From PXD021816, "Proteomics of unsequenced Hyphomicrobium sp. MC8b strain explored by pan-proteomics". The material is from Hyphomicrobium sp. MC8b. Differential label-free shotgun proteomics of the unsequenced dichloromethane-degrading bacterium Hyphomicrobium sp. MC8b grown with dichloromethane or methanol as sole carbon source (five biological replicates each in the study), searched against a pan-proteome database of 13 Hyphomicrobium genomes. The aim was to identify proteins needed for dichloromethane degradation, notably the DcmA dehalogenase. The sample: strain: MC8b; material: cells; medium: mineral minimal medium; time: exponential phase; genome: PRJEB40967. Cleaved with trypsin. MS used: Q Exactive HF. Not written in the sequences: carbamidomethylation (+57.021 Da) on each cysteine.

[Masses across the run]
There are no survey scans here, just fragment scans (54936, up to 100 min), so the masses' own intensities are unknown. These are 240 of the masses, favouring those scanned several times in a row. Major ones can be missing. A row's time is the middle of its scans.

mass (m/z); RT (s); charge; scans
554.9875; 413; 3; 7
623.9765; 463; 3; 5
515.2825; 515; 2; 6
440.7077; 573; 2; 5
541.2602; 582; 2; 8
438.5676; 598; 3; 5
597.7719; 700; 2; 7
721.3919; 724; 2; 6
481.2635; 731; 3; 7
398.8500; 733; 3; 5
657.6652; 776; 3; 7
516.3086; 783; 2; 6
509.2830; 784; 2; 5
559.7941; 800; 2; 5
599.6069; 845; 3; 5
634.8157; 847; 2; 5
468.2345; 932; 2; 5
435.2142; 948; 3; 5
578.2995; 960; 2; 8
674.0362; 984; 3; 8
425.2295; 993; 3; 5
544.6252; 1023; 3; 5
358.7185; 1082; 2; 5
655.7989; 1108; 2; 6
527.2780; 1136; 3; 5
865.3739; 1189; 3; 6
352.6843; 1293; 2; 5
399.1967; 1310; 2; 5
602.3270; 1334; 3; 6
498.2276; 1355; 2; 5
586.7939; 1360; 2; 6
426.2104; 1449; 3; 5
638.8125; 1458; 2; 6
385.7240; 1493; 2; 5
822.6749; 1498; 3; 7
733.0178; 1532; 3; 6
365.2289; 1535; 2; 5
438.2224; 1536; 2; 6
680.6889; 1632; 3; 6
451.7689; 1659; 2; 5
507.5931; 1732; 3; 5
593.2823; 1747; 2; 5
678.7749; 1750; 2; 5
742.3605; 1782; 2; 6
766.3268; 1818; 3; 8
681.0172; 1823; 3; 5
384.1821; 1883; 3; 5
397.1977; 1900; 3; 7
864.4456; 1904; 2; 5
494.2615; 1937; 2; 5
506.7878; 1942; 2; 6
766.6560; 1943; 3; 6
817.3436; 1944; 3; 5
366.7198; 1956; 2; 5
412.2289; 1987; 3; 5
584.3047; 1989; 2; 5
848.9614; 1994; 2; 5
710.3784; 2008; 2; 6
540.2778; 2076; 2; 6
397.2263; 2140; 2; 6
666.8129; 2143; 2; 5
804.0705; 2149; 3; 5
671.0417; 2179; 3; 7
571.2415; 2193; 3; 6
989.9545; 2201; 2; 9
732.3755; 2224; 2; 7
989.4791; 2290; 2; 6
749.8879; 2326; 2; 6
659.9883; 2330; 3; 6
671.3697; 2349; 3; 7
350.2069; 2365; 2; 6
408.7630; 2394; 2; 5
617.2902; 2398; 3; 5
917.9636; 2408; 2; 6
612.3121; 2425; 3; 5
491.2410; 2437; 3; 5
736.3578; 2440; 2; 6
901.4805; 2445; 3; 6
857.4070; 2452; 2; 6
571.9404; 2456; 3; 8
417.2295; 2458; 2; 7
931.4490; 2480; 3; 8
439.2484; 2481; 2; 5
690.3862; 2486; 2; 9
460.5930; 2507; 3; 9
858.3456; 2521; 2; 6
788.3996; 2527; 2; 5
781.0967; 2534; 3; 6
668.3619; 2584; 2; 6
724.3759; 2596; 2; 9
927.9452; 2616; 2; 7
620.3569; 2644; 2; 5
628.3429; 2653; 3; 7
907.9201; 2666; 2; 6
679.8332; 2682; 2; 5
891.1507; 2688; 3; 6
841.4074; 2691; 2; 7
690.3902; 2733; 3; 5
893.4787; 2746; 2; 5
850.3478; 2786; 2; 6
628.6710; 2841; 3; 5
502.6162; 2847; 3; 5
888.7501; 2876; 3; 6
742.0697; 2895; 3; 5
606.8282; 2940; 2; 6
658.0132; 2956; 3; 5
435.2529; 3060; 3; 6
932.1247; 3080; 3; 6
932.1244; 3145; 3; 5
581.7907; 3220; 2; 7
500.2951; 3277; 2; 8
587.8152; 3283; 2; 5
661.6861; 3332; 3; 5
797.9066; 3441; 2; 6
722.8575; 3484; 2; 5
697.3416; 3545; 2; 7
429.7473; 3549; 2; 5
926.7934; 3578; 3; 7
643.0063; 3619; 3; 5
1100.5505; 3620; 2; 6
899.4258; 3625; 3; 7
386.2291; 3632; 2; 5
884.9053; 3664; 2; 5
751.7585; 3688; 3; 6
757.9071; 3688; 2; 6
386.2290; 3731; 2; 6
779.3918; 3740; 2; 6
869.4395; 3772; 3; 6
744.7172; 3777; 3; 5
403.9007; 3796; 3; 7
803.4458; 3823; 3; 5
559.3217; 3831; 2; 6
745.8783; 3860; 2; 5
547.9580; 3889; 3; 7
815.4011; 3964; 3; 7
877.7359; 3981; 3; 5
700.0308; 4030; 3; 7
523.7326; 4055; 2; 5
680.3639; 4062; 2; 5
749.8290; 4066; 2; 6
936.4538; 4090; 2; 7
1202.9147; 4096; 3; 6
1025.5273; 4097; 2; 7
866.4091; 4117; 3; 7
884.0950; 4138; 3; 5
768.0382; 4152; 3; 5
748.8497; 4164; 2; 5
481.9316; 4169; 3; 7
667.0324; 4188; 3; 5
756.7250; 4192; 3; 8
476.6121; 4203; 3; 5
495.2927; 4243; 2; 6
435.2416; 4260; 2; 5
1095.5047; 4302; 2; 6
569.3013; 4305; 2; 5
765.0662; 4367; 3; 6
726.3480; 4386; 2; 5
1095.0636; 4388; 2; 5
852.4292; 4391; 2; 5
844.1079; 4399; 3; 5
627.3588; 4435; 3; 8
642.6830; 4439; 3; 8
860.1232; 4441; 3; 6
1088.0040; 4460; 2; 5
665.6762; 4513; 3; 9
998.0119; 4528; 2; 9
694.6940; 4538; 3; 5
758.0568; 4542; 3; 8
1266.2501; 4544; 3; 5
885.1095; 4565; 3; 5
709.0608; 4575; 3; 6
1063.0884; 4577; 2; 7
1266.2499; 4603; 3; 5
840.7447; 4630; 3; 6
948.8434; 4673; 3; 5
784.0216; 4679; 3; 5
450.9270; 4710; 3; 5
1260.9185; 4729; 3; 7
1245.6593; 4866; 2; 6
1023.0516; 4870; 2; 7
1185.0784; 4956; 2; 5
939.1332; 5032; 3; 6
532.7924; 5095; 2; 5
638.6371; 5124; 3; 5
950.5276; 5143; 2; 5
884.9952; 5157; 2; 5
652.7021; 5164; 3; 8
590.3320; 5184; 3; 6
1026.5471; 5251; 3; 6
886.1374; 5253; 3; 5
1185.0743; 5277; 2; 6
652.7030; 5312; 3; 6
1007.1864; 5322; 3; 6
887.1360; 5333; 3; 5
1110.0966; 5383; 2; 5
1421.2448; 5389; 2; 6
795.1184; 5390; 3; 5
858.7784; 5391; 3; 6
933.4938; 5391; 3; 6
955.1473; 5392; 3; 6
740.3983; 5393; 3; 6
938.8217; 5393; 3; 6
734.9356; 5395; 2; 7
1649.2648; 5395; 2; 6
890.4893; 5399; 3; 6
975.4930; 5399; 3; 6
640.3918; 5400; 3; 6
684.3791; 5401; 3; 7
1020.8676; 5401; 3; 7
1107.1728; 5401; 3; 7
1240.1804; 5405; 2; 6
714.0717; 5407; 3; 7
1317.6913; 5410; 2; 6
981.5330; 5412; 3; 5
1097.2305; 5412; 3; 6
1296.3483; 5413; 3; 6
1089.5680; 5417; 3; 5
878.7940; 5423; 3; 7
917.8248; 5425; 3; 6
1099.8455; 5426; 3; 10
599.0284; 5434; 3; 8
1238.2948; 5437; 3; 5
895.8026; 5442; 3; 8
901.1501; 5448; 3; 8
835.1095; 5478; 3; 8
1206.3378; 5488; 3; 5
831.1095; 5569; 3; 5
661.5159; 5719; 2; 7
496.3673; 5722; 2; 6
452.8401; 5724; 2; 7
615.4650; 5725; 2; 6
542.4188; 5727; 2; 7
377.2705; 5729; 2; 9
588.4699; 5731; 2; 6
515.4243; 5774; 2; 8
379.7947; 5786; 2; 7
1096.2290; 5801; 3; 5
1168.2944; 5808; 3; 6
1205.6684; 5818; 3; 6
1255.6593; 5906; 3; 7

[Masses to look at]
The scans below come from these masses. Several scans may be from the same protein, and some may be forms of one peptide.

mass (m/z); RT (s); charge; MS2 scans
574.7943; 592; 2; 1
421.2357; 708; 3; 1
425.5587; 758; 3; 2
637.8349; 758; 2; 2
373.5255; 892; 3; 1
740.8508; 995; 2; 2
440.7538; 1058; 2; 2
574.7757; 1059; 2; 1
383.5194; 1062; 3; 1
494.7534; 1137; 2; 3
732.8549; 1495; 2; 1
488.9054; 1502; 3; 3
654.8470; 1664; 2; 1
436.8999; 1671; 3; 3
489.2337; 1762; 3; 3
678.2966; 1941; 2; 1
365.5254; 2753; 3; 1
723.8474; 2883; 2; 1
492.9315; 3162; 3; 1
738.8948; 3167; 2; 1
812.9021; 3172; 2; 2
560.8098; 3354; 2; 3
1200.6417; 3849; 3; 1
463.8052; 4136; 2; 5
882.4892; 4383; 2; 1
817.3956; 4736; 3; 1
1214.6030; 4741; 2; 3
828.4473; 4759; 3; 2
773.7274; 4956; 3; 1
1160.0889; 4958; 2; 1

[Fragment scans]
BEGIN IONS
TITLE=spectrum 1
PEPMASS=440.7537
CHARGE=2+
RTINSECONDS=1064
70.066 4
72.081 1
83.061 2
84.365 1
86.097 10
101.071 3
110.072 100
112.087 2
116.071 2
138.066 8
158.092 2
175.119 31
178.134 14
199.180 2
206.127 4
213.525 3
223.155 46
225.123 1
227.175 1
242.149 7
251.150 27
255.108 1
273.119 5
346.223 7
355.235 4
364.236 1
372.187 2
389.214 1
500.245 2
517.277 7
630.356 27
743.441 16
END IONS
Interpreted peaks: 72.08 is immonium V, 86.10 is immonium L/I, 101.07 is immonium Q, 110.07 is immonium H, 112.09 is immonium R-NH3, 158.09 is y1-NH3+, 175.12 is y1+, 199.18 is int LI-CO, 223.16 is a2+, 227.18 is int LI, 242.15 is int IQ, 251.15 is b2+, 273.12 is y2-NH3+, 346.22 is b3-H2O+, 355.24 is int LIQ, 364.24 is b3+, 372.19 is y3-NH3+, 389.21 is y3+, 500.25 is y4-NH3+, 517.28 is y4+, 630.36 is y5+, 743.44 is y6+
Rank 1: HLIQVDR
How sure: 99%
From: Large ribosomal subunit protein uL2 (rplB, A0A1I7ND60, Hyphomicrobium facile)

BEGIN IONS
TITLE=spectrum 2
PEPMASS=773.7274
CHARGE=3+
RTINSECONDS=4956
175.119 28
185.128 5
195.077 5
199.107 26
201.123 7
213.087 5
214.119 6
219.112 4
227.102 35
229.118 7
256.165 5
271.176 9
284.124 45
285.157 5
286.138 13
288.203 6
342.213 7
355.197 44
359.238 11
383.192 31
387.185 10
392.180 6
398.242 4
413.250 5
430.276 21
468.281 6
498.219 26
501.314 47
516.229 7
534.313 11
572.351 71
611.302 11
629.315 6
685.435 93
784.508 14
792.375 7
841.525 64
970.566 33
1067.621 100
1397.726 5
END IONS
Interpreted peaks: 175.12 is y1+, 185.13 is int LA, 199.11 is int PE-CO, 201.12 is int ID-CO, 213.09 is b2-H2O+, 214.12 is int AAA, 227.10 is int PE, 229.12 is int ID, 256.17 is int LAA, 271.18 is y2-NH3+, 284.12 is int PEG, 285.16 is int AAAA, 286.14 is int GID, 288.20 is y2+, 342.21 is y3-NH3+, 359.24 is y3+, 383.19 is b4-H2O+, 387.19 is int TGID, 392.18 is int DIY, 413.25 is y4-NH3+, 430.28 is y4+, 498.22 is b5-H2O+, 501.31 is y5+, 516.23 is b5+, 534.31 is y11++, 572.35 is y6+, 611.30 is b6-H2O+, 629.32 is b6+, 685.44 is y7+, 784.51 is y8+, 792.38 is b7+, 841.53 is y9+, 970.57 is y10+, 1067.62 is y11+
Rank 1: ETGIDIYMGSGGAPEGVLAAAALR
How sure: 99%
From: Fructose-1,6-bisphosphatase (SAMN04488557_1551, A0A1I7NCB8, Hyphomicrobium facile)

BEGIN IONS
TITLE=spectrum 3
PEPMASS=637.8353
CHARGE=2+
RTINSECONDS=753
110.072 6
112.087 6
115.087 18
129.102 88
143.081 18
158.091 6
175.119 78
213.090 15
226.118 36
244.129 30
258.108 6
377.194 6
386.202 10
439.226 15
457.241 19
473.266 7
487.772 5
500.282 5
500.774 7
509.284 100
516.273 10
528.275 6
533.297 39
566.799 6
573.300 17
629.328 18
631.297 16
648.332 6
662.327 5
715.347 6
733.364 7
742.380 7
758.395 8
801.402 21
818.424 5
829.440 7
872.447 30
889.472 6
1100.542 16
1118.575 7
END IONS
Interpreted peaks: 112.09 is immonium R-NH3, 115.09 is a2+, 143.08 is b2+, 158.09 is y1-NH3+, 175.12 is y1+, 244.13 is int DK, 258.11 is b3+, 386.20 is b4+, 439.23 is b5-H2O+, 457.24 is b5+, 500.28 is y9-H2O++, 500.77 is y9-NH3++, 509.28 is y9++, 516.27 is y4-NH3+, 528.28 is b6+, 533.30 is y4+, 566.80 is y10++, 629.33 is prec-NH3++, 631.30 is y5-NH3+, 648.33 is y5+, 742.38 is b8+, 801.40 is y7-NH3+, 818.42 is y7+, 872.45 is y8-NH3+, 889.47 is y8+, 1100.54 is b11+
Rank 1: AADKAAVDAMRR
How sure: 99%
From: Fructose-1,6-bisphosphatase (SAMN04488557_1551, A0A1I7NCB8, Hyphomicrobium facile)

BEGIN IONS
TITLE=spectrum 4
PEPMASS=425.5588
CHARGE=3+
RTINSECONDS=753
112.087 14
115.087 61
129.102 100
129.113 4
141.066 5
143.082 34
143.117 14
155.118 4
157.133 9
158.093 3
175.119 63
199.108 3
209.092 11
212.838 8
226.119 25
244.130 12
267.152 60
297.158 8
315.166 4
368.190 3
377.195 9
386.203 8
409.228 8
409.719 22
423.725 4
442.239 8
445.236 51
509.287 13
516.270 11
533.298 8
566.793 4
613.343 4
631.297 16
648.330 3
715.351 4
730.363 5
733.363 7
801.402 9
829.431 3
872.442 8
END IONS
The same neutral mass as scan 3, at another charge and at about the same time. The peaks in common include that scan's b2+, b4+, y1+, y4+, y5+, y9++ and y10++.
Interpreted peaks: 112.09 is immonium R-NH3, 115.09 is a2+, 129.11 is immonium R, 143.08 is b2+, 158.09 is y1-NH3+, 175.12 is y1+, 244.13 is int DK, 267.15 is y4++, 315.17 is int ADK, 368.19 is b4-H2O+, 386.20 is b4+, 409.72 is y7++, 445.24 is y8++, 509.29 is y9++, 516.27 is y4-NH3+, 533.30 is y4+, 566.79 is y10++, 631.30 is y5-NH3+, 648.33 is y5+, 730.36 is y6-NH3+, 801.40 is y7-NH3+, 872.44 is y8-NH3+
Rank 1: AADKAAVDAMRR
How sure: 99%
From: Fructose-1,6-bisphosphatase (SAMN04488557_1551, A0A1I7NCB8, Hyphomicrobium facile)

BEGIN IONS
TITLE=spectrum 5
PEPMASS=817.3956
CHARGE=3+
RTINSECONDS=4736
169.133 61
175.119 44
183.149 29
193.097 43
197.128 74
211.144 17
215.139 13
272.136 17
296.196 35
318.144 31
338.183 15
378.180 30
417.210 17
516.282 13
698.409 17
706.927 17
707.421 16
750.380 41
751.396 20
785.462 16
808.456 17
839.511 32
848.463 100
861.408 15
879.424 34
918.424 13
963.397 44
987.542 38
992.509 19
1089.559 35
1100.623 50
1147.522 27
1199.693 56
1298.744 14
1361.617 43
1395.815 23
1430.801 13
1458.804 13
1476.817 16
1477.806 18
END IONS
Interpreted peaks: 378.18 is y3+, 750.38 is y7+, 861.41 is y8-H2O+, 879.42 is y8+, 963.40 is b10+, 992.51 is y9+, 1089.56 is y10+, 1147.52 is b12+, 1361.62 is b14+
Rank 1: VGTGEGPEVDIAVDPLEGTTICAK + a sodium ion in place of a proton (+21.982 Da) (site open)
How sure: 40%
Other possibilities: other (confidence 60%)
From: Fructose-1,6-bisphosphatase (SAMN04488557_1551, A0A1I7NCB8, Hyphomicrobium facile), if the peptide is right

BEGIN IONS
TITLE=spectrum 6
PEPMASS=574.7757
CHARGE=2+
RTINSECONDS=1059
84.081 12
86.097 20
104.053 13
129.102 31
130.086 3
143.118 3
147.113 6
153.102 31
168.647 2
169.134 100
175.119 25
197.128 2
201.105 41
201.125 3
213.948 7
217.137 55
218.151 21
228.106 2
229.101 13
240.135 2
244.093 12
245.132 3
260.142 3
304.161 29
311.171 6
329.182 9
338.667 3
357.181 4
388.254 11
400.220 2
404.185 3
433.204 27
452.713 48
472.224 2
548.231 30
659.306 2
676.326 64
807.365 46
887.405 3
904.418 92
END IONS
Interpreted peaks: 84.08 is immonium K-NH3, 86.10 is immonium L/I, 104.05 is immonium M, 175.12 is y1+, 201.11 is int MP-CO, 217.14 is a2+, 229.10 is int MP, 245.13 is b2+, 260.14 is int MK, 304.16 is y2+, 338.67 is y5++, 404.19 is y6++, 433.20 is y3+, 452.71 is y7++, 472.22 is int PMKD, 548.23 is y4+, 676.33 is y5+, 807.37 is y6+, 904.42 is y7+
Rank 1: LMPMKDEER
How sure: 99%
From: a variant or close relative of Fructose-1,6-bisphosphatase (SAMN04488557_1551, A0A1I7NCB8, Hyphomicrobium facile)

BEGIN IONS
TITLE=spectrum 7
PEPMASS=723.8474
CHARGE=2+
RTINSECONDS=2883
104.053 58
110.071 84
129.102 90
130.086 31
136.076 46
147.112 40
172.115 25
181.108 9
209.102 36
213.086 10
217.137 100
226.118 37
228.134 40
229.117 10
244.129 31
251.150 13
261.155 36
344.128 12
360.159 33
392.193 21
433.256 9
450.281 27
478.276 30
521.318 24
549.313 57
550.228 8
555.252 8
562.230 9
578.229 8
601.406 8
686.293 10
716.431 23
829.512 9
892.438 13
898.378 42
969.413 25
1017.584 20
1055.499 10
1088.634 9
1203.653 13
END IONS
Interpreted peaks: 104.05 is immonium M, 110.07 is immonium H, 129.10 is y1-H2O+, 130.09 is y1-NH3+, 136.08 is immonium Y, 147.11 is y1+, 181.11 is int HA-CO, 209.10 is int HA, 213.09 is int PD, 228.13 is b3+, 244.13 is y2-NH3+, 251.15 is int LH, 261.16 is y2+, 344.13 is int PDM, 392.19 is y3+, 450.28 is a5+, 478.28 is b5+, 521.32 is a6+, 549.31 is b6+, 686.29 is y5+, 892.44 is b9+, 898.38 is y7+, 969.41 is y8+, 1055.50 is b10+
Rank 1: GGLLHAPDMYMNK
How sure: 99%
From: Fructose-1,6-bisphosphatase (SAMN04488557_1551, A0A1I7NCB8, Hyphomicrobium facile)

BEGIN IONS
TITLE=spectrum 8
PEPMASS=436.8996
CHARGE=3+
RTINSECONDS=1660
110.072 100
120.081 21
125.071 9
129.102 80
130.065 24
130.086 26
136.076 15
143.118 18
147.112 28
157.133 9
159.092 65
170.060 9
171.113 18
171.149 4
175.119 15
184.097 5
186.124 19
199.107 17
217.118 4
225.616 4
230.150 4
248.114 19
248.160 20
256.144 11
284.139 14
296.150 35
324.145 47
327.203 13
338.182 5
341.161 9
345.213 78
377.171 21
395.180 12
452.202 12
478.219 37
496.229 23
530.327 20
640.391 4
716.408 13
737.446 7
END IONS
Interpreted peaks: 110.07 is immonium H, 129.10 is y1-H2O+, 130.09 is y1-NH3+, 147.11 is y1+, 159.09 is immonium W, 171.11 is int TP-CO, 186.12 is int GK, 199.11 is int TP, 230.15 is y2-H2O+, 248.16 is y2+, 256.14 is int PW-CO, 284.14 is int PW, 296.15 is a2+, 324.15 is b2+, 327.20 is y3-H2O+, 341.16 is int PWG, 345.21 is y3+, 377.17 is b3-H2O+, 395.18 is b3+, 478.22 is b4-H2O+, 496.23 is b4+, 530.33 is y5+, 716.41 is y6+
Rank 1: HWATPWGKPTK
How sure: 99%
From: Large ribosomal subunit protein uL2 (rplB, A0A1I7ND60, Hyphomicrobium facile)

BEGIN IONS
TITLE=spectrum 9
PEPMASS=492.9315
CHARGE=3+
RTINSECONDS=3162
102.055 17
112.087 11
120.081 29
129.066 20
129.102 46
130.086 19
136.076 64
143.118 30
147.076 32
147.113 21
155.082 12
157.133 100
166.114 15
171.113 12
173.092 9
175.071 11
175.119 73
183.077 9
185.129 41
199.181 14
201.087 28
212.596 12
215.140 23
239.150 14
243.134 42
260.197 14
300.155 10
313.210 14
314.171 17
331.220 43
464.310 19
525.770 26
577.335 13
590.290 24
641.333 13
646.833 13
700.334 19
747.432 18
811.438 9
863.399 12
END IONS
Interpreted peaks: 102.06 is immonium E, 112.09 is immonium R-NH3, 136.08 is immonium Y, 143.12 is int AV-CO, 157.13 is a2+, 166.11 is y2++, 171.11 is int AV, 173.09 is int EA-CO, 175.12 is y1+, 183.08 is int EA-H2O, 185.13 is b2+, 201.09 is int EA, 215.14 is int IE-CO, 243.13 is int IE, 300.16 is int EAV, 313.21 is y2-H2O+, 314.17 is int IEA, 331.22 is y2+, 525.77 is y9++, 590.29 is y10++, 646.83 is y11++, 700.33 is y6-NH3+, 863.40 is y7-NH3+
Rank 1: ALIEAVYAEADRR
How sure: 90%

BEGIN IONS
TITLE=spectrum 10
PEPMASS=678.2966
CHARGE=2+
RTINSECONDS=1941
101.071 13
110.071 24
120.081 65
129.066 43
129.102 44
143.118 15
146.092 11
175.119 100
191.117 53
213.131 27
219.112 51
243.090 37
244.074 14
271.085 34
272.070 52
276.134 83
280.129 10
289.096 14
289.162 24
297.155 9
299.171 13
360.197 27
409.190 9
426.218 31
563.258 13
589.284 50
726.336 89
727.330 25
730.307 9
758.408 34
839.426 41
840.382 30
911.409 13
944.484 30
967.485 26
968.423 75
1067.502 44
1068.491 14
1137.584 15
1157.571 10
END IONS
Interpreted peaks: 101.07 is a1+, 175.12 is y1+, 271.09 is b2-H2O+, 272.07 is b2-NH3+, 289.10 is b2+, 563.26 is y4+, 726.34 is y5+, 840.38 is y6+, 911.41 is y7+, 968.42 is y8+, 1067.50 is y9+
Rank 1: QCVGANYCIDR
How sure: 99%
From: 2,4-dienoyl-CoA reductase (SAMN04488557_1483, A0A1I7NBP9, Hyphomicrobium facile)

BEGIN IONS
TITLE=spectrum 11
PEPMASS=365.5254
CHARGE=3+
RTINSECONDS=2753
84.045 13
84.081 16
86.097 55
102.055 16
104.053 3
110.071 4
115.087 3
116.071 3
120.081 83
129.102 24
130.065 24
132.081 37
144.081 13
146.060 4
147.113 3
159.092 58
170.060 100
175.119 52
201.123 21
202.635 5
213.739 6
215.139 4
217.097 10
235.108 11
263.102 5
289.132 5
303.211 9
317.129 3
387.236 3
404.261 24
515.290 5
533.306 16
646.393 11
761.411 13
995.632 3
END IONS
Interpreted peaks: 84.05 is immonium E-H2O, 84.08 is immonium K-NH3, 86.10 is immonium L/I, 102.06 is immonium E, 120.08 is immonium F, 159.09 is immonium W, 175.12 is y1+, 202.64 is y3++, 235.11 is int FD-CO, 263.10 is int FD, 303.21 is y2+, 387.24 is y3-NH3+, 404.26 is y3+, 515.29 is y4-H2O+, 533.31 is y4+, 646.39 is y5+, 761.41 is y6+
Rank 1: WFDLETKR
How sure: 99%
From: 2,4-dienoyl-CoA reductase (SAMN04488557_1483, A0A1I7NBP9, Hyphomicrobium facile)

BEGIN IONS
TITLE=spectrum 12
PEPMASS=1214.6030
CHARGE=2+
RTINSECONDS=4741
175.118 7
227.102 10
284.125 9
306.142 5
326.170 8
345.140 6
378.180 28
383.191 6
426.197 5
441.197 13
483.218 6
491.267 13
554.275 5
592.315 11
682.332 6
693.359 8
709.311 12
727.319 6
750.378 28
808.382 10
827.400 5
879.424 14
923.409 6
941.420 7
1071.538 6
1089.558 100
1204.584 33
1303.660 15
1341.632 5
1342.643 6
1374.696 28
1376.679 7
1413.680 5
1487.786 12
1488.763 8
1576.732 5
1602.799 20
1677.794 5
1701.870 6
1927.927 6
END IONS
Interpreted peaks: 227.10 is int PE, 284.13 is int EGP, 326.17 is int PEV, 345.14 is int GTGE, 378.18 is y3+, 383.19 is int GPEV, 426.20 is b5-H2O+, 441.20 is int PEVD, 483.22 is b6-H2O+, 491.27 is y4+, 592.32 is y5+, 693.36 is y6+, 709.31 is b8-H2O+, 727.32 is b8+, 750.38 is y7+, 808.38 is b9-H2O+, 879.42 is y8+, 923.41 is b10-H2O+, 941.42 is b10+, 1071.54 is y10-H2O+, 1089.56 is y10+, 1204.58 is y11+, 1303.66 is y12+, 1374.70 is y13+, 1487.79 is y14+, 1602.80 is y15+, 1701.87 is y16+
Rank 1: VGTGEGPEVDIAVDPLEGTTICAK
How sure: 99%
From: Fructose-1,6-bisphosphatase (SAMN04488557_1551, A0A1I7NCB8, Hyphomicrobium facile)

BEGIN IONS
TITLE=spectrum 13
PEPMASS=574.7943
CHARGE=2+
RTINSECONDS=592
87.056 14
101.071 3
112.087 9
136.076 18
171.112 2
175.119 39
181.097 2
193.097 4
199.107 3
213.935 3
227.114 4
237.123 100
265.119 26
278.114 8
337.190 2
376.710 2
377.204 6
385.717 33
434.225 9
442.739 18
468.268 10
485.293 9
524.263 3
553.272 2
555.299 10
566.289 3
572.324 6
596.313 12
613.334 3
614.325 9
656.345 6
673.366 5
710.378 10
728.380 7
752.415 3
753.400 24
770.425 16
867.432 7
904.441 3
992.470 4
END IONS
Interpreted peaks: 87.06 is immonium N, 112.09 is immonium R-NH3, 136.08 is immonium Y, 171.11 is int PT-CO, 175.12 is y1+, 181.10 is int PT-H2O, 199.11 is int PT, 237.12 is a2+, 265.12 is b2+, 278.11 is int YN, 337.19 is y6++, 376.71 is y7-H2O++, 377.20 is y7-NH3++, 385.72 is y7++, 434.23 is y8-NH3++, 442.74 is y8++, 468.27 is y4-NH3+, 485.29 is y4+, 524.26 is y9++, 555.30 is y5-NH3+, 572.32 is y5+, 596.31 is int PTSPGR, 656.35 is y6-NH3+, 673.37 is y6+, 752.42 is y7-H2O+, 753.40 is y7-NH3+, 770.43 is y7+, 867.43 is y8-NH3+
Rank 1: TYNPTSPGRR
How sure: 99%
From: Large ribosomal subunit protein uL2 (rplB, A0A1I7ND60, Hyphomicrobium facile)

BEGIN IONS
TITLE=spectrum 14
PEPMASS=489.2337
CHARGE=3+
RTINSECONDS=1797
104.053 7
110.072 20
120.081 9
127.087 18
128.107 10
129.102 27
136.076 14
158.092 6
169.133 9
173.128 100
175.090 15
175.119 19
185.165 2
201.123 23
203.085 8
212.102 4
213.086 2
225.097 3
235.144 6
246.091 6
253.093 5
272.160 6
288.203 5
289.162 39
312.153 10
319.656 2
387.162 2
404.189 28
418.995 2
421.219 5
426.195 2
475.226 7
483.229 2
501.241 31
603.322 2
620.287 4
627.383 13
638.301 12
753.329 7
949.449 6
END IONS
Interpreted peaks: 104.05 is immonium M, 110.07 is immonium H, 158.09 is y1-NH3+, 173.13 is a2+, 175.09 is int AM-CO, 175.12 is y1+, 201.12 is b2+, 203.09 is int AM, 212.10 is int NP, 213.09 is int PN(deam), 225.10 is int DH-CO, 246.09 is int MN, 253.09 is int DH, 272.16 is b3+, 289.16 is y3+, 312.15 is int PVD, 319.66 is y6++, 387.16 is y4-NH3+, 404.19 is y4+, 426.20 is int NPVD, 475.23 is y9++, 483.23 is b9++, 501.24 is y5+, 638.30 is y6+, 753.33 is y7+, 949.45 is y9+
Rank 1: SIAMNPVDHPN(deam)GGR
How sure: 99%
From: Large ribosomal subunit protein uL2 (rplB, A0A1I7ND60, Hyphomicrobium facile)

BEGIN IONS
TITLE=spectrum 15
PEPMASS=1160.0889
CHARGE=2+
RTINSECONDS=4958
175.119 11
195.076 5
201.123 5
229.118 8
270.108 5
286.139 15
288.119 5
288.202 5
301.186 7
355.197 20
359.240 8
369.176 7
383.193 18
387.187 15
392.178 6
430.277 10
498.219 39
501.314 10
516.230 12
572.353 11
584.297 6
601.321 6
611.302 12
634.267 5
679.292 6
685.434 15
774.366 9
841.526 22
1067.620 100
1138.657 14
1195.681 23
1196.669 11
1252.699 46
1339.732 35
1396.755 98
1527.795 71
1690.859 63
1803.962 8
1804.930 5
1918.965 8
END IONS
The same neutral mass as scan 2, at another charge and at about the same time. Recurring here: scan 2's y2+, y3+, y4+, y5+, y6+, y7+, y9+ and y11+.
Interpreted peaks: 175.12 is y1+, 201.12 is int ID-CO, 229.12 is int ID, 270.11 is b3-H2O+, 286.14 is int GID, 288.12 is b3+, 288.20 is y2+, 359.24 is y3+, 383.19 is b4-H2O+, 387.19 is int TGID, 392.18 is int DIY, 430.28 is y4+, 498.22 is b5-H2O+, 501.31 is y5+, 516.23 is b5+, 572.35 is y6+, 611.30 is b6-H2O+, 685.43 is y7+, 774.37 is b7-H2O+, 841.53 is y9+, 1067.62 is y11+, 1138.66 is y12+, 1195.68 is y13+, 1252.70 is y14+, 1339.73 is y15+, 1396.76 is y16+, 1527.80 is y17+, 1690.86 is y18+, 1918.97 is y20+
Rank 1: ETGIDIYMGSGGAPEGVLAAAALR
How sure: 99%
From: Fructose-1,6-bisphosphatase (SAMN04488557_1551, A0A1I7NCB8, Hyphomicrobium facile)

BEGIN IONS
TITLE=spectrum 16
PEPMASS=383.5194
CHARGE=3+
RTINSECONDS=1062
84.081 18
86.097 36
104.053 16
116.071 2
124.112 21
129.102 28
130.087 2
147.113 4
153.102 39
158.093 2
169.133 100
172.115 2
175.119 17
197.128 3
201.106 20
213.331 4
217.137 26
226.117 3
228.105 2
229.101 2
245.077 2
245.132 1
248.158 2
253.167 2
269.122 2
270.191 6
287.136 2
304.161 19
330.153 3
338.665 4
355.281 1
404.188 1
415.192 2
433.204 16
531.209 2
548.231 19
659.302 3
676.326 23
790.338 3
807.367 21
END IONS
Same neutral mass as scan 6, at another charge and at about the same time. The peaks in common include that scan's y1+, y2+, y3+, y4+, y5+, y5++, y6+ and y6++.
Interpreted peaks: 84.08 is immonium K-NH3, 86.10 is immonium L/I, 104.05 is immonium M, 158.09 is y1-NH3+, 175.12 is y1+, 201.11 is int MP-CO, 217.14 is a2+, 229.10 is int MP, 245.08 is int DE, 245.13 is b2+, 287.14 is y2-NH3+, 304.16 is y2+, 330.15 is y5-NH3++, 338.67 is y5++, 404.19 is y6++, 415.19 is y3-H2O+, 433.20 is y3+, 531.21 is y4-NH3+, 548.23 is y4+, 659.30 is y5-NH3+, 676.33 is y5+, 790.34 is y6-NH3+, 807.37 is y6+
Rank 1: LMPMKDEER
How sure: 99%
From: a variant or close relative of Fructose-1,6-bisphosphatase (SAMN04488557_1551, A0A1I7NCB8, Hyphomicrobium facile)

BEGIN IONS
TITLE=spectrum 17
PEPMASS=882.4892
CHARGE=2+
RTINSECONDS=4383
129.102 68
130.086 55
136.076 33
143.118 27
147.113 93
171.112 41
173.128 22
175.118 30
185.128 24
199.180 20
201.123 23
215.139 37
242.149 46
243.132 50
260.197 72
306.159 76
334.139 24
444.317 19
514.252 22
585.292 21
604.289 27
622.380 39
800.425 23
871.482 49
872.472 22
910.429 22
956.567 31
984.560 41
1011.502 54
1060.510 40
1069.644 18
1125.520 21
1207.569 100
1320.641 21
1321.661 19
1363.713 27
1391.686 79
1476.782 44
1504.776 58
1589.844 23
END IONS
Interpreted peaks: 129.10 is y1-H2O+, 130.09 is y1-NH3+, 136.08 is immonium Y, 147.11 is y1+, 185.13 is int IA, 215.14 is a2+, 243.13 is b2+, 260.20 is y2+, 444.32 is y4+, 604.29 is b10++, 622.38 is y11++, 800.43 is b14-H2O++, 1060.51 is b9+, 1207.57 is b10+, 1320.64 is b11+, 1391.69 is b12+, 1476.78 is a13+, 1504.78 is b13+
Rank 1: LEYDPNRTAFIALIK
How sure: 50%
Other possibilities: LEYDPNRTAFIALLK (confidence 50%)
From: Large ribosomal subunit protein uL2 (rplB, A0A1I7ND60, Hyphomicrobium facile)

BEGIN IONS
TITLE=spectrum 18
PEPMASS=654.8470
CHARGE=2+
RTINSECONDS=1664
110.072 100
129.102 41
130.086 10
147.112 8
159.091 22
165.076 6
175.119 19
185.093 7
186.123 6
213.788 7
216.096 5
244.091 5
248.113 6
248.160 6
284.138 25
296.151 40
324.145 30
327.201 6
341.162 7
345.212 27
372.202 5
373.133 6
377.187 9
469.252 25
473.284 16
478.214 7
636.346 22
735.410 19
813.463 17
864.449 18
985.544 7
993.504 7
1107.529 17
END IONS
Same neutral mass as scan 8, in a different charge state and at about the same time. The peaks in common include that scan's b2+, y1+, y2+ and y3+.
Interpreted peaks: 110.07 is immonium H, 129.10 is y1-H2O+, 130.09 is y1-NH3+, 147.11 is y1+, 159.09 is immonium W, 186.12 is int GK, 248.16 is y2+, 284.14 is int PW, 296.15 is a2+, 324.15 is b2+, 327.20 is y3-H2O+, 341.16 is int PWG, 345.21 is y3+, 372.20 is int WGK, 469.25 is int PWGK, 478.21 is b4-H2O+, 813.46 is y7+, 985.54 is y9+
Rank 1: HWATPWGKPTK
How sure: 99%
From: Large ribosomal subunit protein uL2 (rplB, A0A1I7ND60, Hyphomicrobium facile)

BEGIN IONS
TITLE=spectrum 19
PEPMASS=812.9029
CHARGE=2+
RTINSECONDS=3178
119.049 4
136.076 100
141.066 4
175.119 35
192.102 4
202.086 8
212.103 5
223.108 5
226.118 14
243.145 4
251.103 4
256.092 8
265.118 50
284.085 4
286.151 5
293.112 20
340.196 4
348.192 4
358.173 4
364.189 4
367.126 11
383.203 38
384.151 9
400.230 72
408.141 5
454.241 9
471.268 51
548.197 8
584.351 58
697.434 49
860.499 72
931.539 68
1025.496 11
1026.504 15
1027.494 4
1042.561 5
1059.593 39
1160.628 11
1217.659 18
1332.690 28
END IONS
Interpreted peaks: 136.08 is immonium Y, 175.12 is y1+, 226.12 is int PQ, 265.12 is a2+, 286.15 is y2-NH3+, 293.11 is b2+, 348.19 is int AYI, 358.17 is int GTQA, 383.20 is y3-NH3+, 400.23 is y3+, 408.14 is b3+, 454.24 is y4-NH3+, 471.27 is y4+, 548.20 is b5-H2O+, 584.35 is y5+, 697.43 is y6+, 860.50 is y7+, 931.54 is y8+, 1042.56 is y9-NH3+, 1059.59 is y9+, 1217.66 is y11+, 1332.69 is y12+
Rank 1: YEDGTQAYILAPQR
How sure: 99%
From: Large ribosomal subunit protein uL2 (rplB, A0A1I7ND60, Hyphomicrobium facile)

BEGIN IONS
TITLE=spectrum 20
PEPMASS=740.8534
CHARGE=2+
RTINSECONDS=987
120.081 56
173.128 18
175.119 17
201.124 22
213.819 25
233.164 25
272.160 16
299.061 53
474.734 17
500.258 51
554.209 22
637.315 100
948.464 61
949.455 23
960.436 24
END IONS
Against scan 14, the neutral mass is about 15.01 Da heavier. Shared peaks include scan 14's b2+, b3+ and y1+.
Interpreted peaks: 173.13 is a2+, 175.12 is y1+, 201.12 is b2+, 272.16 is b3+, 474.73 is y9++, 500.26 is y5+, 637.32 is y6+, 948.46 is y9+
Rank 1: SIAM(ox)NPVDHPNGGR
How sure: 90%
From: Large ribosomal subunit protein uL2 (rplB, A0A1I7ND60, Hyphomicrobium facile)

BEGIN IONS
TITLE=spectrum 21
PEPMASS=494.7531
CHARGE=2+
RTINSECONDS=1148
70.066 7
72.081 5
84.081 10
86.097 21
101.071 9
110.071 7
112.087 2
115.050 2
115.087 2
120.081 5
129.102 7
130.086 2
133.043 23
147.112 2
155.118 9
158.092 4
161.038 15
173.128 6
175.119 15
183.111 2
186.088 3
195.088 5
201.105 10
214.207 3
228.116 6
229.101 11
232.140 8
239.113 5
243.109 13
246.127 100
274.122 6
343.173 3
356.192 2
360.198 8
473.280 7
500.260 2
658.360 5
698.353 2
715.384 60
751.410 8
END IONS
Interpreted peaks: 86.10 is immonium L/I, 101.07 is immonium Q, 112.09 is immonium R-NH3, 115.05 is int GG, 133.04 is a1+, 158.09 is y1-NH3+, 175.12 is y1+, 186.09 is int GQ, 232.14 is y2+, 243.11 is int GGQ, 246.13 is a2+, 274.12 is b2+, 343.17 is y3-NH3+, 356.19 is int IGGQ, 360.20 is y3+, 473.28 is y4+, 658.36 is y6+, 698.35 is y7-NH3+, 715.38 is y7+
Rank 1: CIGGQIQGR
How sure: 99%
From: Fructose-1,6-bisphosphatase (SAMN04488557_1551, A0A1I7NCB8, Hyphomicrobium facile)

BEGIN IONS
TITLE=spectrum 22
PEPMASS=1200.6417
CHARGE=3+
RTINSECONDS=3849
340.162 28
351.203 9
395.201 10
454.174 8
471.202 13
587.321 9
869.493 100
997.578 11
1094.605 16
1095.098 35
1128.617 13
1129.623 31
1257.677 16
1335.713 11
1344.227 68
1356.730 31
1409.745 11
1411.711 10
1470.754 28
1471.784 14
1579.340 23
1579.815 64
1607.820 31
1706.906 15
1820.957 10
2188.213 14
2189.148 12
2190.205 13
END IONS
Interpreted peaks: 340.16 is int PGNA, 471.20 is int PGNAM, 587.32 is y6+, 869.49 is y9+, 997.58 is y10+, 1094.61 is y21++, 1095.10 is y21++ isotope, 1128.62 is y11+, 1129.62 is y11+ isotope, 1257.68 is y12+, 1335.71 is y26-NH3++, 1344.23 is y26++, 1356.73 is y13+, 1409.75 is y27++, 1411.71 is b14+, 1579.34 is y31++, 1607.82 is y15+, 1706.91 is y16+, 2188.21 is y21+
Rank 1: VDVKPGNAMPLSAMPIGTIVHNVEMKPGKGGQVAR with an M+1 precursor
How sure: 85%
Other possibilities: other (confidence 15%)
From: Large ribosomal subunit protein uL2 (rplB, A0A1I7ND60, Hyphomicrobium facile)

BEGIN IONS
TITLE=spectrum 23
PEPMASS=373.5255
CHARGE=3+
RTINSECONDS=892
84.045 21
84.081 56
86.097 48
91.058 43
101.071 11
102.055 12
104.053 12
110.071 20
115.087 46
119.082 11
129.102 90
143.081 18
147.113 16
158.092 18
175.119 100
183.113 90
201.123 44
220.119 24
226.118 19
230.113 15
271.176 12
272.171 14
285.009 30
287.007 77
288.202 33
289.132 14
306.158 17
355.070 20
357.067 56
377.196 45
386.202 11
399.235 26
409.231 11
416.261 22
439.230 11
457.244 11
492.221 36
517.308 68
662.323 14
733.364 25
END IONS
Relative to scan 4, the neutral mass is about 156.10 Da lighter. The peaks in common include that scan's b2+, b4+ and y1+. Shifted by that mass: scan 4's y4+ to 377.20 (y3+ here), y5+ to 492.22 (y4+ here).
Interpreted peaks: 84.08 is immonium K-NH3, 104.05 is immonium M, 115.09 is a2+, 143.08 is b2+, 158.09 is y1-NH3+, 175.12 is y1+, 220.12 is b5-H2O++, 230.11 is a3+, 271.18 is int KAA, 289.13 is y2-NH3+, 306.16 is y2+, 377.20 is y3+, 386.20 is b4+, 439.23 is b5-H2O+, 457.24 is b5+, 492.22 is y4+, 662.32 is y6+, 733.36 is y7+
Rank 1: AADKAAVDAMR
How sure: 99%
From: Fructose-1,6-bisphosphatase (SAMN04488557_1551, A0A1I7NCB8, Hyphomicrobium facile)

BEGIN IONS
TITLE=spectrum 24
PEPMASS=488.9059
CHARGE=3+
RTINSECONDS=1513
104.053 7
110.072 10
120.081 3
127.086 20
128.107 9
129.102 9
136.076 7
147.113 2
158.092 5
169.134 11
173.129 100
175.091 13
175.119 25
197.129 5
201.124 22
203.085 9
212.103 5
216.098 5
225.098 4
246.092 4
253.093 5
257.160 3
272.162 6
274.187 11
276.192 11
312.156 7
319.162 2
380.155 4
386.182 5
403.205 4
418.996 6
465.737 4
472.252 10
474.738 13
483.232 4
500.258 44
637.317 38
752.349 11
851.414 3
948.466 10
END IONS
Compared with scan 14, the neutral mass is about 0.98 Da lighter. Recurring here: that scan's b2+, b3+, b9++ and y1+. Shifted by that mass, divided by the ion's charge: that scan's y5+ to 500.26, y6+ to 637.32, y6++ to 319.16, y7+ to 752.35, y9+ to 948.47.
Interpreted peaks: 104.05 is immonium M, 110.07 is immonium H, 158.09 is y1-NH3+, 169.13 is int PV-CO, 173.13 is a2+, 175.09 is int AM-CO, 175.12 is y1+, 197.13 is int PV, 201.12 is b2+, 203.09 is int AM, 212.10 is int NP, 225.10 is int DH-CO, 246.09 is int MN, 253.09 is int DH, 272.16 is b3+, 312.16 is int PVD, 319.16 is y6++, 386.18 is y4-NH3+, 403.21 is b4+, 465.74 is y9-H2O++, 474.74 is y9++, 483.23 is b9++, 500.26 is y5+, 637.32 is y6+, 752.35 is y7+, 851.41 is y8+, 948.47 is y9+
Rank 1: SIAMNPVDHPNGGR
How sure: 99%
From: Large ribosomal subunit protein uL2 (rplB, A0A1I7ND60, Hyphomicrobium facile)

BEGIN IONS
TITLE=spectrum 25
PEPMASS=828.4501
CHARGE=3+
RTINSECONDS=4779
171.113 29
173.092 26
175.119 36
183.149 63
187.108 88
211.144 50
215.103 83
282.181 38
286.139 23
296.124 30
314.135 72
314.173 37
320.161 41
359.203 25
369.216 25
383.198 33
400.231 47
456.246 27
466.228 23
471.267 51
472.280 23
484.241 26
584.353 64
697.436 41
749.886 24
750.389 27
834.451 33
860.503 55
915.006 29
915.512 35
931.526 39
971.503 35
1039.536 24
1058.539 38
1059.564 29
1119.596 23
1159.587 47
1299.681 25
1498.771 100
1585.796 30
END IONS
Interpreted peaks: 173.09 is b2+, 175.12 is y1+, 282.18 is int LAP, 320.16 is b3+, 400.23 is y3+, 471.27 is y4+, 584.35 is y5+, 697.44 is y6+, 860.50 is y7+
Rank 1: TAFIALLKYEDGTQAYILAPQR with an M+1 precursor
How sure: 55%
Other possibilities: TAFIALIKYEDGTQAYILAPQR with an M+1 precursor (confidence 35%)
From: Large ribosomal subunit protein uL2 (rplB, A0A1I7ND60, Hyphomicrobium facile)

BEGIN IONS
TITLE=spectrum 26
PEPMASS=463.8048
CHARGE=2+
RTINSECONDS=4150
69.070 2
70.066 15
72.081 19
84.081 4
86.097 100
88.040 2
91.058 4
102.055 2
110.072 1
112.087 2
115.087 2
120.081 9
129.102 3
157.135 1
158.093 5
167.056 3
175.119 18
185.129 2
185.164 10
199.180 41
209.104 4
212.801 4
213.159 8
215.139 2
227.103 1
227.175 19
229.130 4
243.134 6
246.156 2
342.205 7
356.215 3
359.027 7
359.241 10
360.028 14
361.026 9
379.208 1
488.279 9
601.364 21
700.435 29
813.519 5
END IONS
Interpreted peaks: 72.08 is immonium V, 86.10 is immonium L/I, 102.06 is immonium E, 112.09 is immonium R-NH3, 157.14 is int LA-CO, 158.09 is y1-NH3+, 175.12 is y1+, 185.13 is int LA, 185.16 is int LV-CO, 199.18 is a2+, 213.16 is int LV, 215.14 is int LE-CO, 227.18 is b2+, 229.13 is y2-NH3+, 243.13 is int LE, 246.16 is y2+, 342.21 is y6-NH3++, 356.22 is int LEL, 359.24 is y3+, 488.28 is y4+, 601.36 is y5+, 700.44 is y6+, 813.52 is y7+
Rank 1: ILVLELAR
How sure: 99%
From: Fructose-1,6-bisphosphatase (SAMN04488557_1551, A0A1I7NCB8, Hyphomicrobium facile)

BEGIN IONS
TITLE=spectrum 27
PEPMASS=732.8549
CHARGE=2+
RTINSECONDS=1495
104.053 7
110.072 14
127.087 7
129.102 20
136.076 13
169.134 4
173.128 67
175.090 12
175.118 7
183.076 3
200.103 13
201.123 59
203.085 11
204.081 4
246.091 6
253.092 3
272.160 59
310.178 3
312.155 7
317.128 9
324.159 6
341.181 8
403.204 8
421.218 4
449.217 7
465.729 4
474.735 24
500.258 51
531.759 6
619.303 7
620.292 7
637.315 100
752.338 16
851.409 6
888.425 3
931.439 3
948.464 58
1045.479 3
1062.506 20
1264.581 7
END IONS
The same neutral mass as scan 24, in a different charge state and at about the same time. Recurring here: scan 24's b4+, y1+, y5+, y6+, y7+, y8+, y9+ and y9++.
Interpreted peaks: 104.05 is immonium M, 110.07 is immonium H, 173.13 is a2+, 175.09 is int AM-CO, 175.12 is y1+, 201.12 is b2+, 203.09 is int AM, 246.09 is int MN, 253.09 is int DH, 272.16 is b3+, 312.16 is int PVD, 317.13 is int AMN, 403.20 is b4+, 449.22 is int PVDH, 465.73 is y9-H2O++, 474.74 is y9++, 500.26 is y5+, 531.76 is b10++, 620.29 is y6-NH3+, 637.32 is y6+, 752.34 is y7+, 851.41 is y8+, 931.44 is y9-NH3+, 948.46 is y9+, 1045.48 is b10-NH3+, 1062.51 is b10+, 1264.58 is y12+
Rank 1: SIAMNPVDHPNGGR
How sure: 99%
From: Large ribosomal subunit protein uL2 (rplB, A0A1I7ND60, Hyphomicrobium facile)

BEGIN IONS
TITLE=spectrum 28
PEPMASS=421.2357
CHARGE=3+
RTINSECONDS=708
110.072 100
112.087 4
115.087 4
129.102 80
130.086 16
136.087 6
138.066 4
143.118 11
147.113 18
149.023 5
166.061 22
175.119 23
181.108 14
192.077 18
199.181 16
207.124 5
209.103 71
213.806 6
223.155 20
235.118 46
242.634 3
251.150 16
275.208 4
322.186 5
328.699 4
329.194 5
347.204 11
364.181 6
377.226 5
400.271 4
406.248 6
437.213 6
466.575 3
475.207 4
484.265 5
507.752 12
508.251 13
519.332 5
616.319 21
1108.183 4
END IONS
Interpreted peaks: 110.07 is immonium H, 129.10 is y1-H2O+, 130.09 is y1-NH3+, 147.11 is y1+, 181.11 is a2+, 207.12 is int PH-CO, 209.10 is b2+, 223.16 is int HI-CO, 235.12 is int PH, 251.15 is int HI, 275.21 is y2+, 322.19 is b3+, 328.70 is y5++, 377.23 is y6++, 406.25 is y3+, 437.21 is int HIAD, 508.25 is b5+, 519.33 is y4+
Rank 1: AHIADPHIMKK with an M+1 precursor
How sure: 99%
From: 2,4-dienoyl-CoA reductase (SAMN04488557_1483, A0A1I7NBP9, Hyphomicrobium facile)

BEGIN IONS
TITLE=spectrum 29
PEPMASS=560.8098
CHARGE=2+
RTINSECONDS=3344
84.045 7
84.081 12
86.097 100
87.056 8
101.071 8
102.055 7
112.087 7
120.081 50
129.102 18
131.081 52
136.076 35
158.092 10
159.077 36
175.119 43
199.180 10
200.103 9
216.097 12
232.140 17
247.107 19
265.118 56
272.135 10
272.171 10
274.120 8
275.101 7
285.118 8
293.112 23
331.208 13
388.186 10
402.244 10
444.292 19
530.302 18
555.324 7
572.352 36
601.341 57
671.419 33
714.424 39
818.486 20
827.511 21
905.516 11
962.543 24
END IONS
Interpreted peaks: 84.05 is immonium Q-NH3, 86.10 is immonium L/I, 101.07 is immonium Q, 112.09 is immonium R-NH3, 120.08 is immonium F, 131.08 is a2+, 158.09 is y1-NH3+, 159.08 is b2+, 175.12 is y1+, 216.10 is b3+, 232.14 is y2+, 285.12 is b4-H2O+, 331.21 is y3+, 444.29 is y4+, 555.32 is y5-NH3+, 572.35 is y5+, 671.42 is y6+, 818.49 is y7+, 905.52 is y8+, 962.54 is y9+
Rank 1: SAGSFVQLVGR
How sure: 99%
From: Large ribosomal subunit protein uL2 (rplB, A0A1I7ND60, Hyphomicrobium facile)

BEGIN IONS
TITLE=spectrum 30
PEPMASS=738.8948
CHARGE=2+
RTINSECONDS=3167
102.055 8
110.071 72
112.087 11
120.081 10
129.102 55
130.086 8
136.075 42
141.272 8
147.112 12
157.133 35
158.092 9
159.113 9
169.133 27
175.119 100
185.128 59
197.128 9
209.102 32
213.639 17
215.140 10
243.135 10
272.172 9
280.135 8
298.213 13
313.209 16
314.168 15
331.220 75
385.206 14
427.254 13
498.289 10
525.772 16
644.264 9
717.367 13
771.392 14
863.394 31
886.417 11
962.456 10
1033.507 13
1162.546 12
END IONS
The same neutral mass as scan 9, at another charge and at about the same time. The peaks in common include that scan's b2+, y1+, y2+ and y9++.
Interpreted peaks: 102.06 is immonium E, 112.09 is immonium R-NH3, 136.08 is immonium Y, 157.13 is a2+, 158.09 is y1-NH3+, 175.12 is y1+, 185.13 is b2+, 215.14 is int IE-CO, 243.14 is int IE, 298.21 is b3+, 313.21 is y2-H2O+, 331.22 is y2+, 427.25 is b4+, 498.29 is b5+, 525.77 is y9++, 717.37 is y6+, 863.39 is y7-NH3+, 962.46 is y8-NH3+, 1033.51 is y9-NH3+, 1162.55 is y10-NH3+
Rank 1: ALIEAVYAEADRR
How sure: 99%

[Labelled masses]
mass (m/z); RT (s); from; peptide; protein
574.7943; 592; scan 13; TYNPTSPGRR; rplB
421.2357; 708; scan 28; AHIADPHIMKK with an M+1 precursor; 2,4-dienoyl-CoA reductase (A0A1I7NBP9)
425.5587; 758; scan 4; AADKAAVDAMRR; Fructose-1,6-bisphosphatase (A0A1I7NCB8)
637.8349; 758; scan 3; AADKAAVDAMRR; Fructose-1,6-bisphosphatase (A0A1I7NCB8)
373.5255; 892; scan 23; AADKAAVDAMR; Fructose-1,6-bisphosphatase (A0A1I7NCB8)
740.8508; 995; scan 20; SIAM(ox)NPVDHPNGGR; rplB
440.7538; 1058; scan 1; HLIQVDR; rplB
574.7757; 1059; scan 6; LMPMKDEER; a variant or close relative of Fructose-1,6-bisphosphatase (A0A1I7NCB8)
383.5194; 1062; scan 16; LMPMKDEER; a variant or close relative of Fructose-1,6-bisphosphatase (A0A1I7NCB8)
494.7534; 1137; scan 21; CIGGQIQGR; Fructose-1,6-bisphosphatase (A0A1I7NCB8)
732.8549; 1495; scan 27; SIAMNPVDHPNGGR; rplB
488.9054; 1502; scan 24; SIAMNPVDHPNGGR; rplB
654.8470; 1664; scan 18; HWATPWGKPTK; rplB
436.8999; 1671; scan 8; HWATPWGKPTK; rplB
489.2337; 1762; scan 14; SIAMNPVDHPN(deam)GGR; rplB
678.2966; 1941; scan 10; QCVGANYCIDR; 2,4-dienoyl-CoA reductase (A0A1I7NBP9)
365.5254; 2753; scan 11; WFDLETKR; 2,4-dienoyl-CoA reductase (A0A1I7NBP9)
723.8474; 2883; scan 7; GGLLHAPDMYMNK; Fructose-1,6-bisphosphatase (A0A1I7NCB8)
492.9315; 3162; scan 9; ALIEAVYAEADRR; -
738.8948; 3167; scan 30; ALIEAVYAEADRR; -
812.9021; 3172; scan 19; YEDGTQAYILAPQR; rplB
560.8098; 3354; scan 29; SAGSFVQLVGR; rplB
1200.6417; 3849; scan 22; VDVKPGNAMPLSAMPIGTIVHNVEMKPGKGGQVAR with an M+1 precursor; rplB
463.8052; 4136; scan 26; ILVLELAR; Fructose-1,6-bisphosphatase (A0A1I7NCB8)
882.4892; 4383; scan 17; LEYDPNRTAFIALIK (I or L uncertain); rplB
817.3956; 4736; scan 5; VGTGEGPEVDIAVDPLEGTTICAK plus a sodium ion in place of a proton (+21.982 Da), site not determined (only a guess); Fructose-1,6-bisphosphatase (A0A1I7NCB8), if the peptide is right
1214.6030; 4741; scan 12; VGTGEGPEVDIAVDPLEGTTICAK; Fructose-1,6-bisphosphatase (A0A1I7NCB8)
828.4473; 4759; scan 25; TAFIALLKYEDGTQAYILAPQR with an M+1 precursor (I or L uncertain); rplB
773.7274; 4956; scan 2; ETGIDIYMGSGGAPEGVLAAAALR; Fructose-1,6-bisphosphatase (A0A1I7NCB8)
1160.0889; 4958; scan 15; ETGIDIYMGSGGAPEGVLAAAALR; Fructose-1,6-bisphosphatase (A0A1I7NCB8)

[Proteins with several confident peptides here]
- Scans 1, 8, 13, 14, 17, 18, 19, 20, 22, 24, 25, 27 and 29: 9 peptides of Large ribosomal subunit protein uL2 (rplB, A0A1I7ND60, Hyphomicrobium facile). These scans cover residues 5-21, 81-109, 122-167, 222-235 and 241-251 of its 274 residues.
- Scans 2, 3, 4, 6, 7, 12, 15, 16, 21, 23 and 26: 8 peptides of Fructose-1,6-bisphosphatase (SAMN04488557_1551, A0A1I7NCB8, Hyphomicrobium facile) or of its close relatives. Scan 5 may belong here too.
- Scans 10, 11 and 28: 3 peptides of 2,4-dienoyl-CoA reductase (SAMN04488557_1483, A0A1I7NBP9, Hyphomicrobium facile). These scans cover residues 326-336, 347-357 and 447-454 of its 688 residues.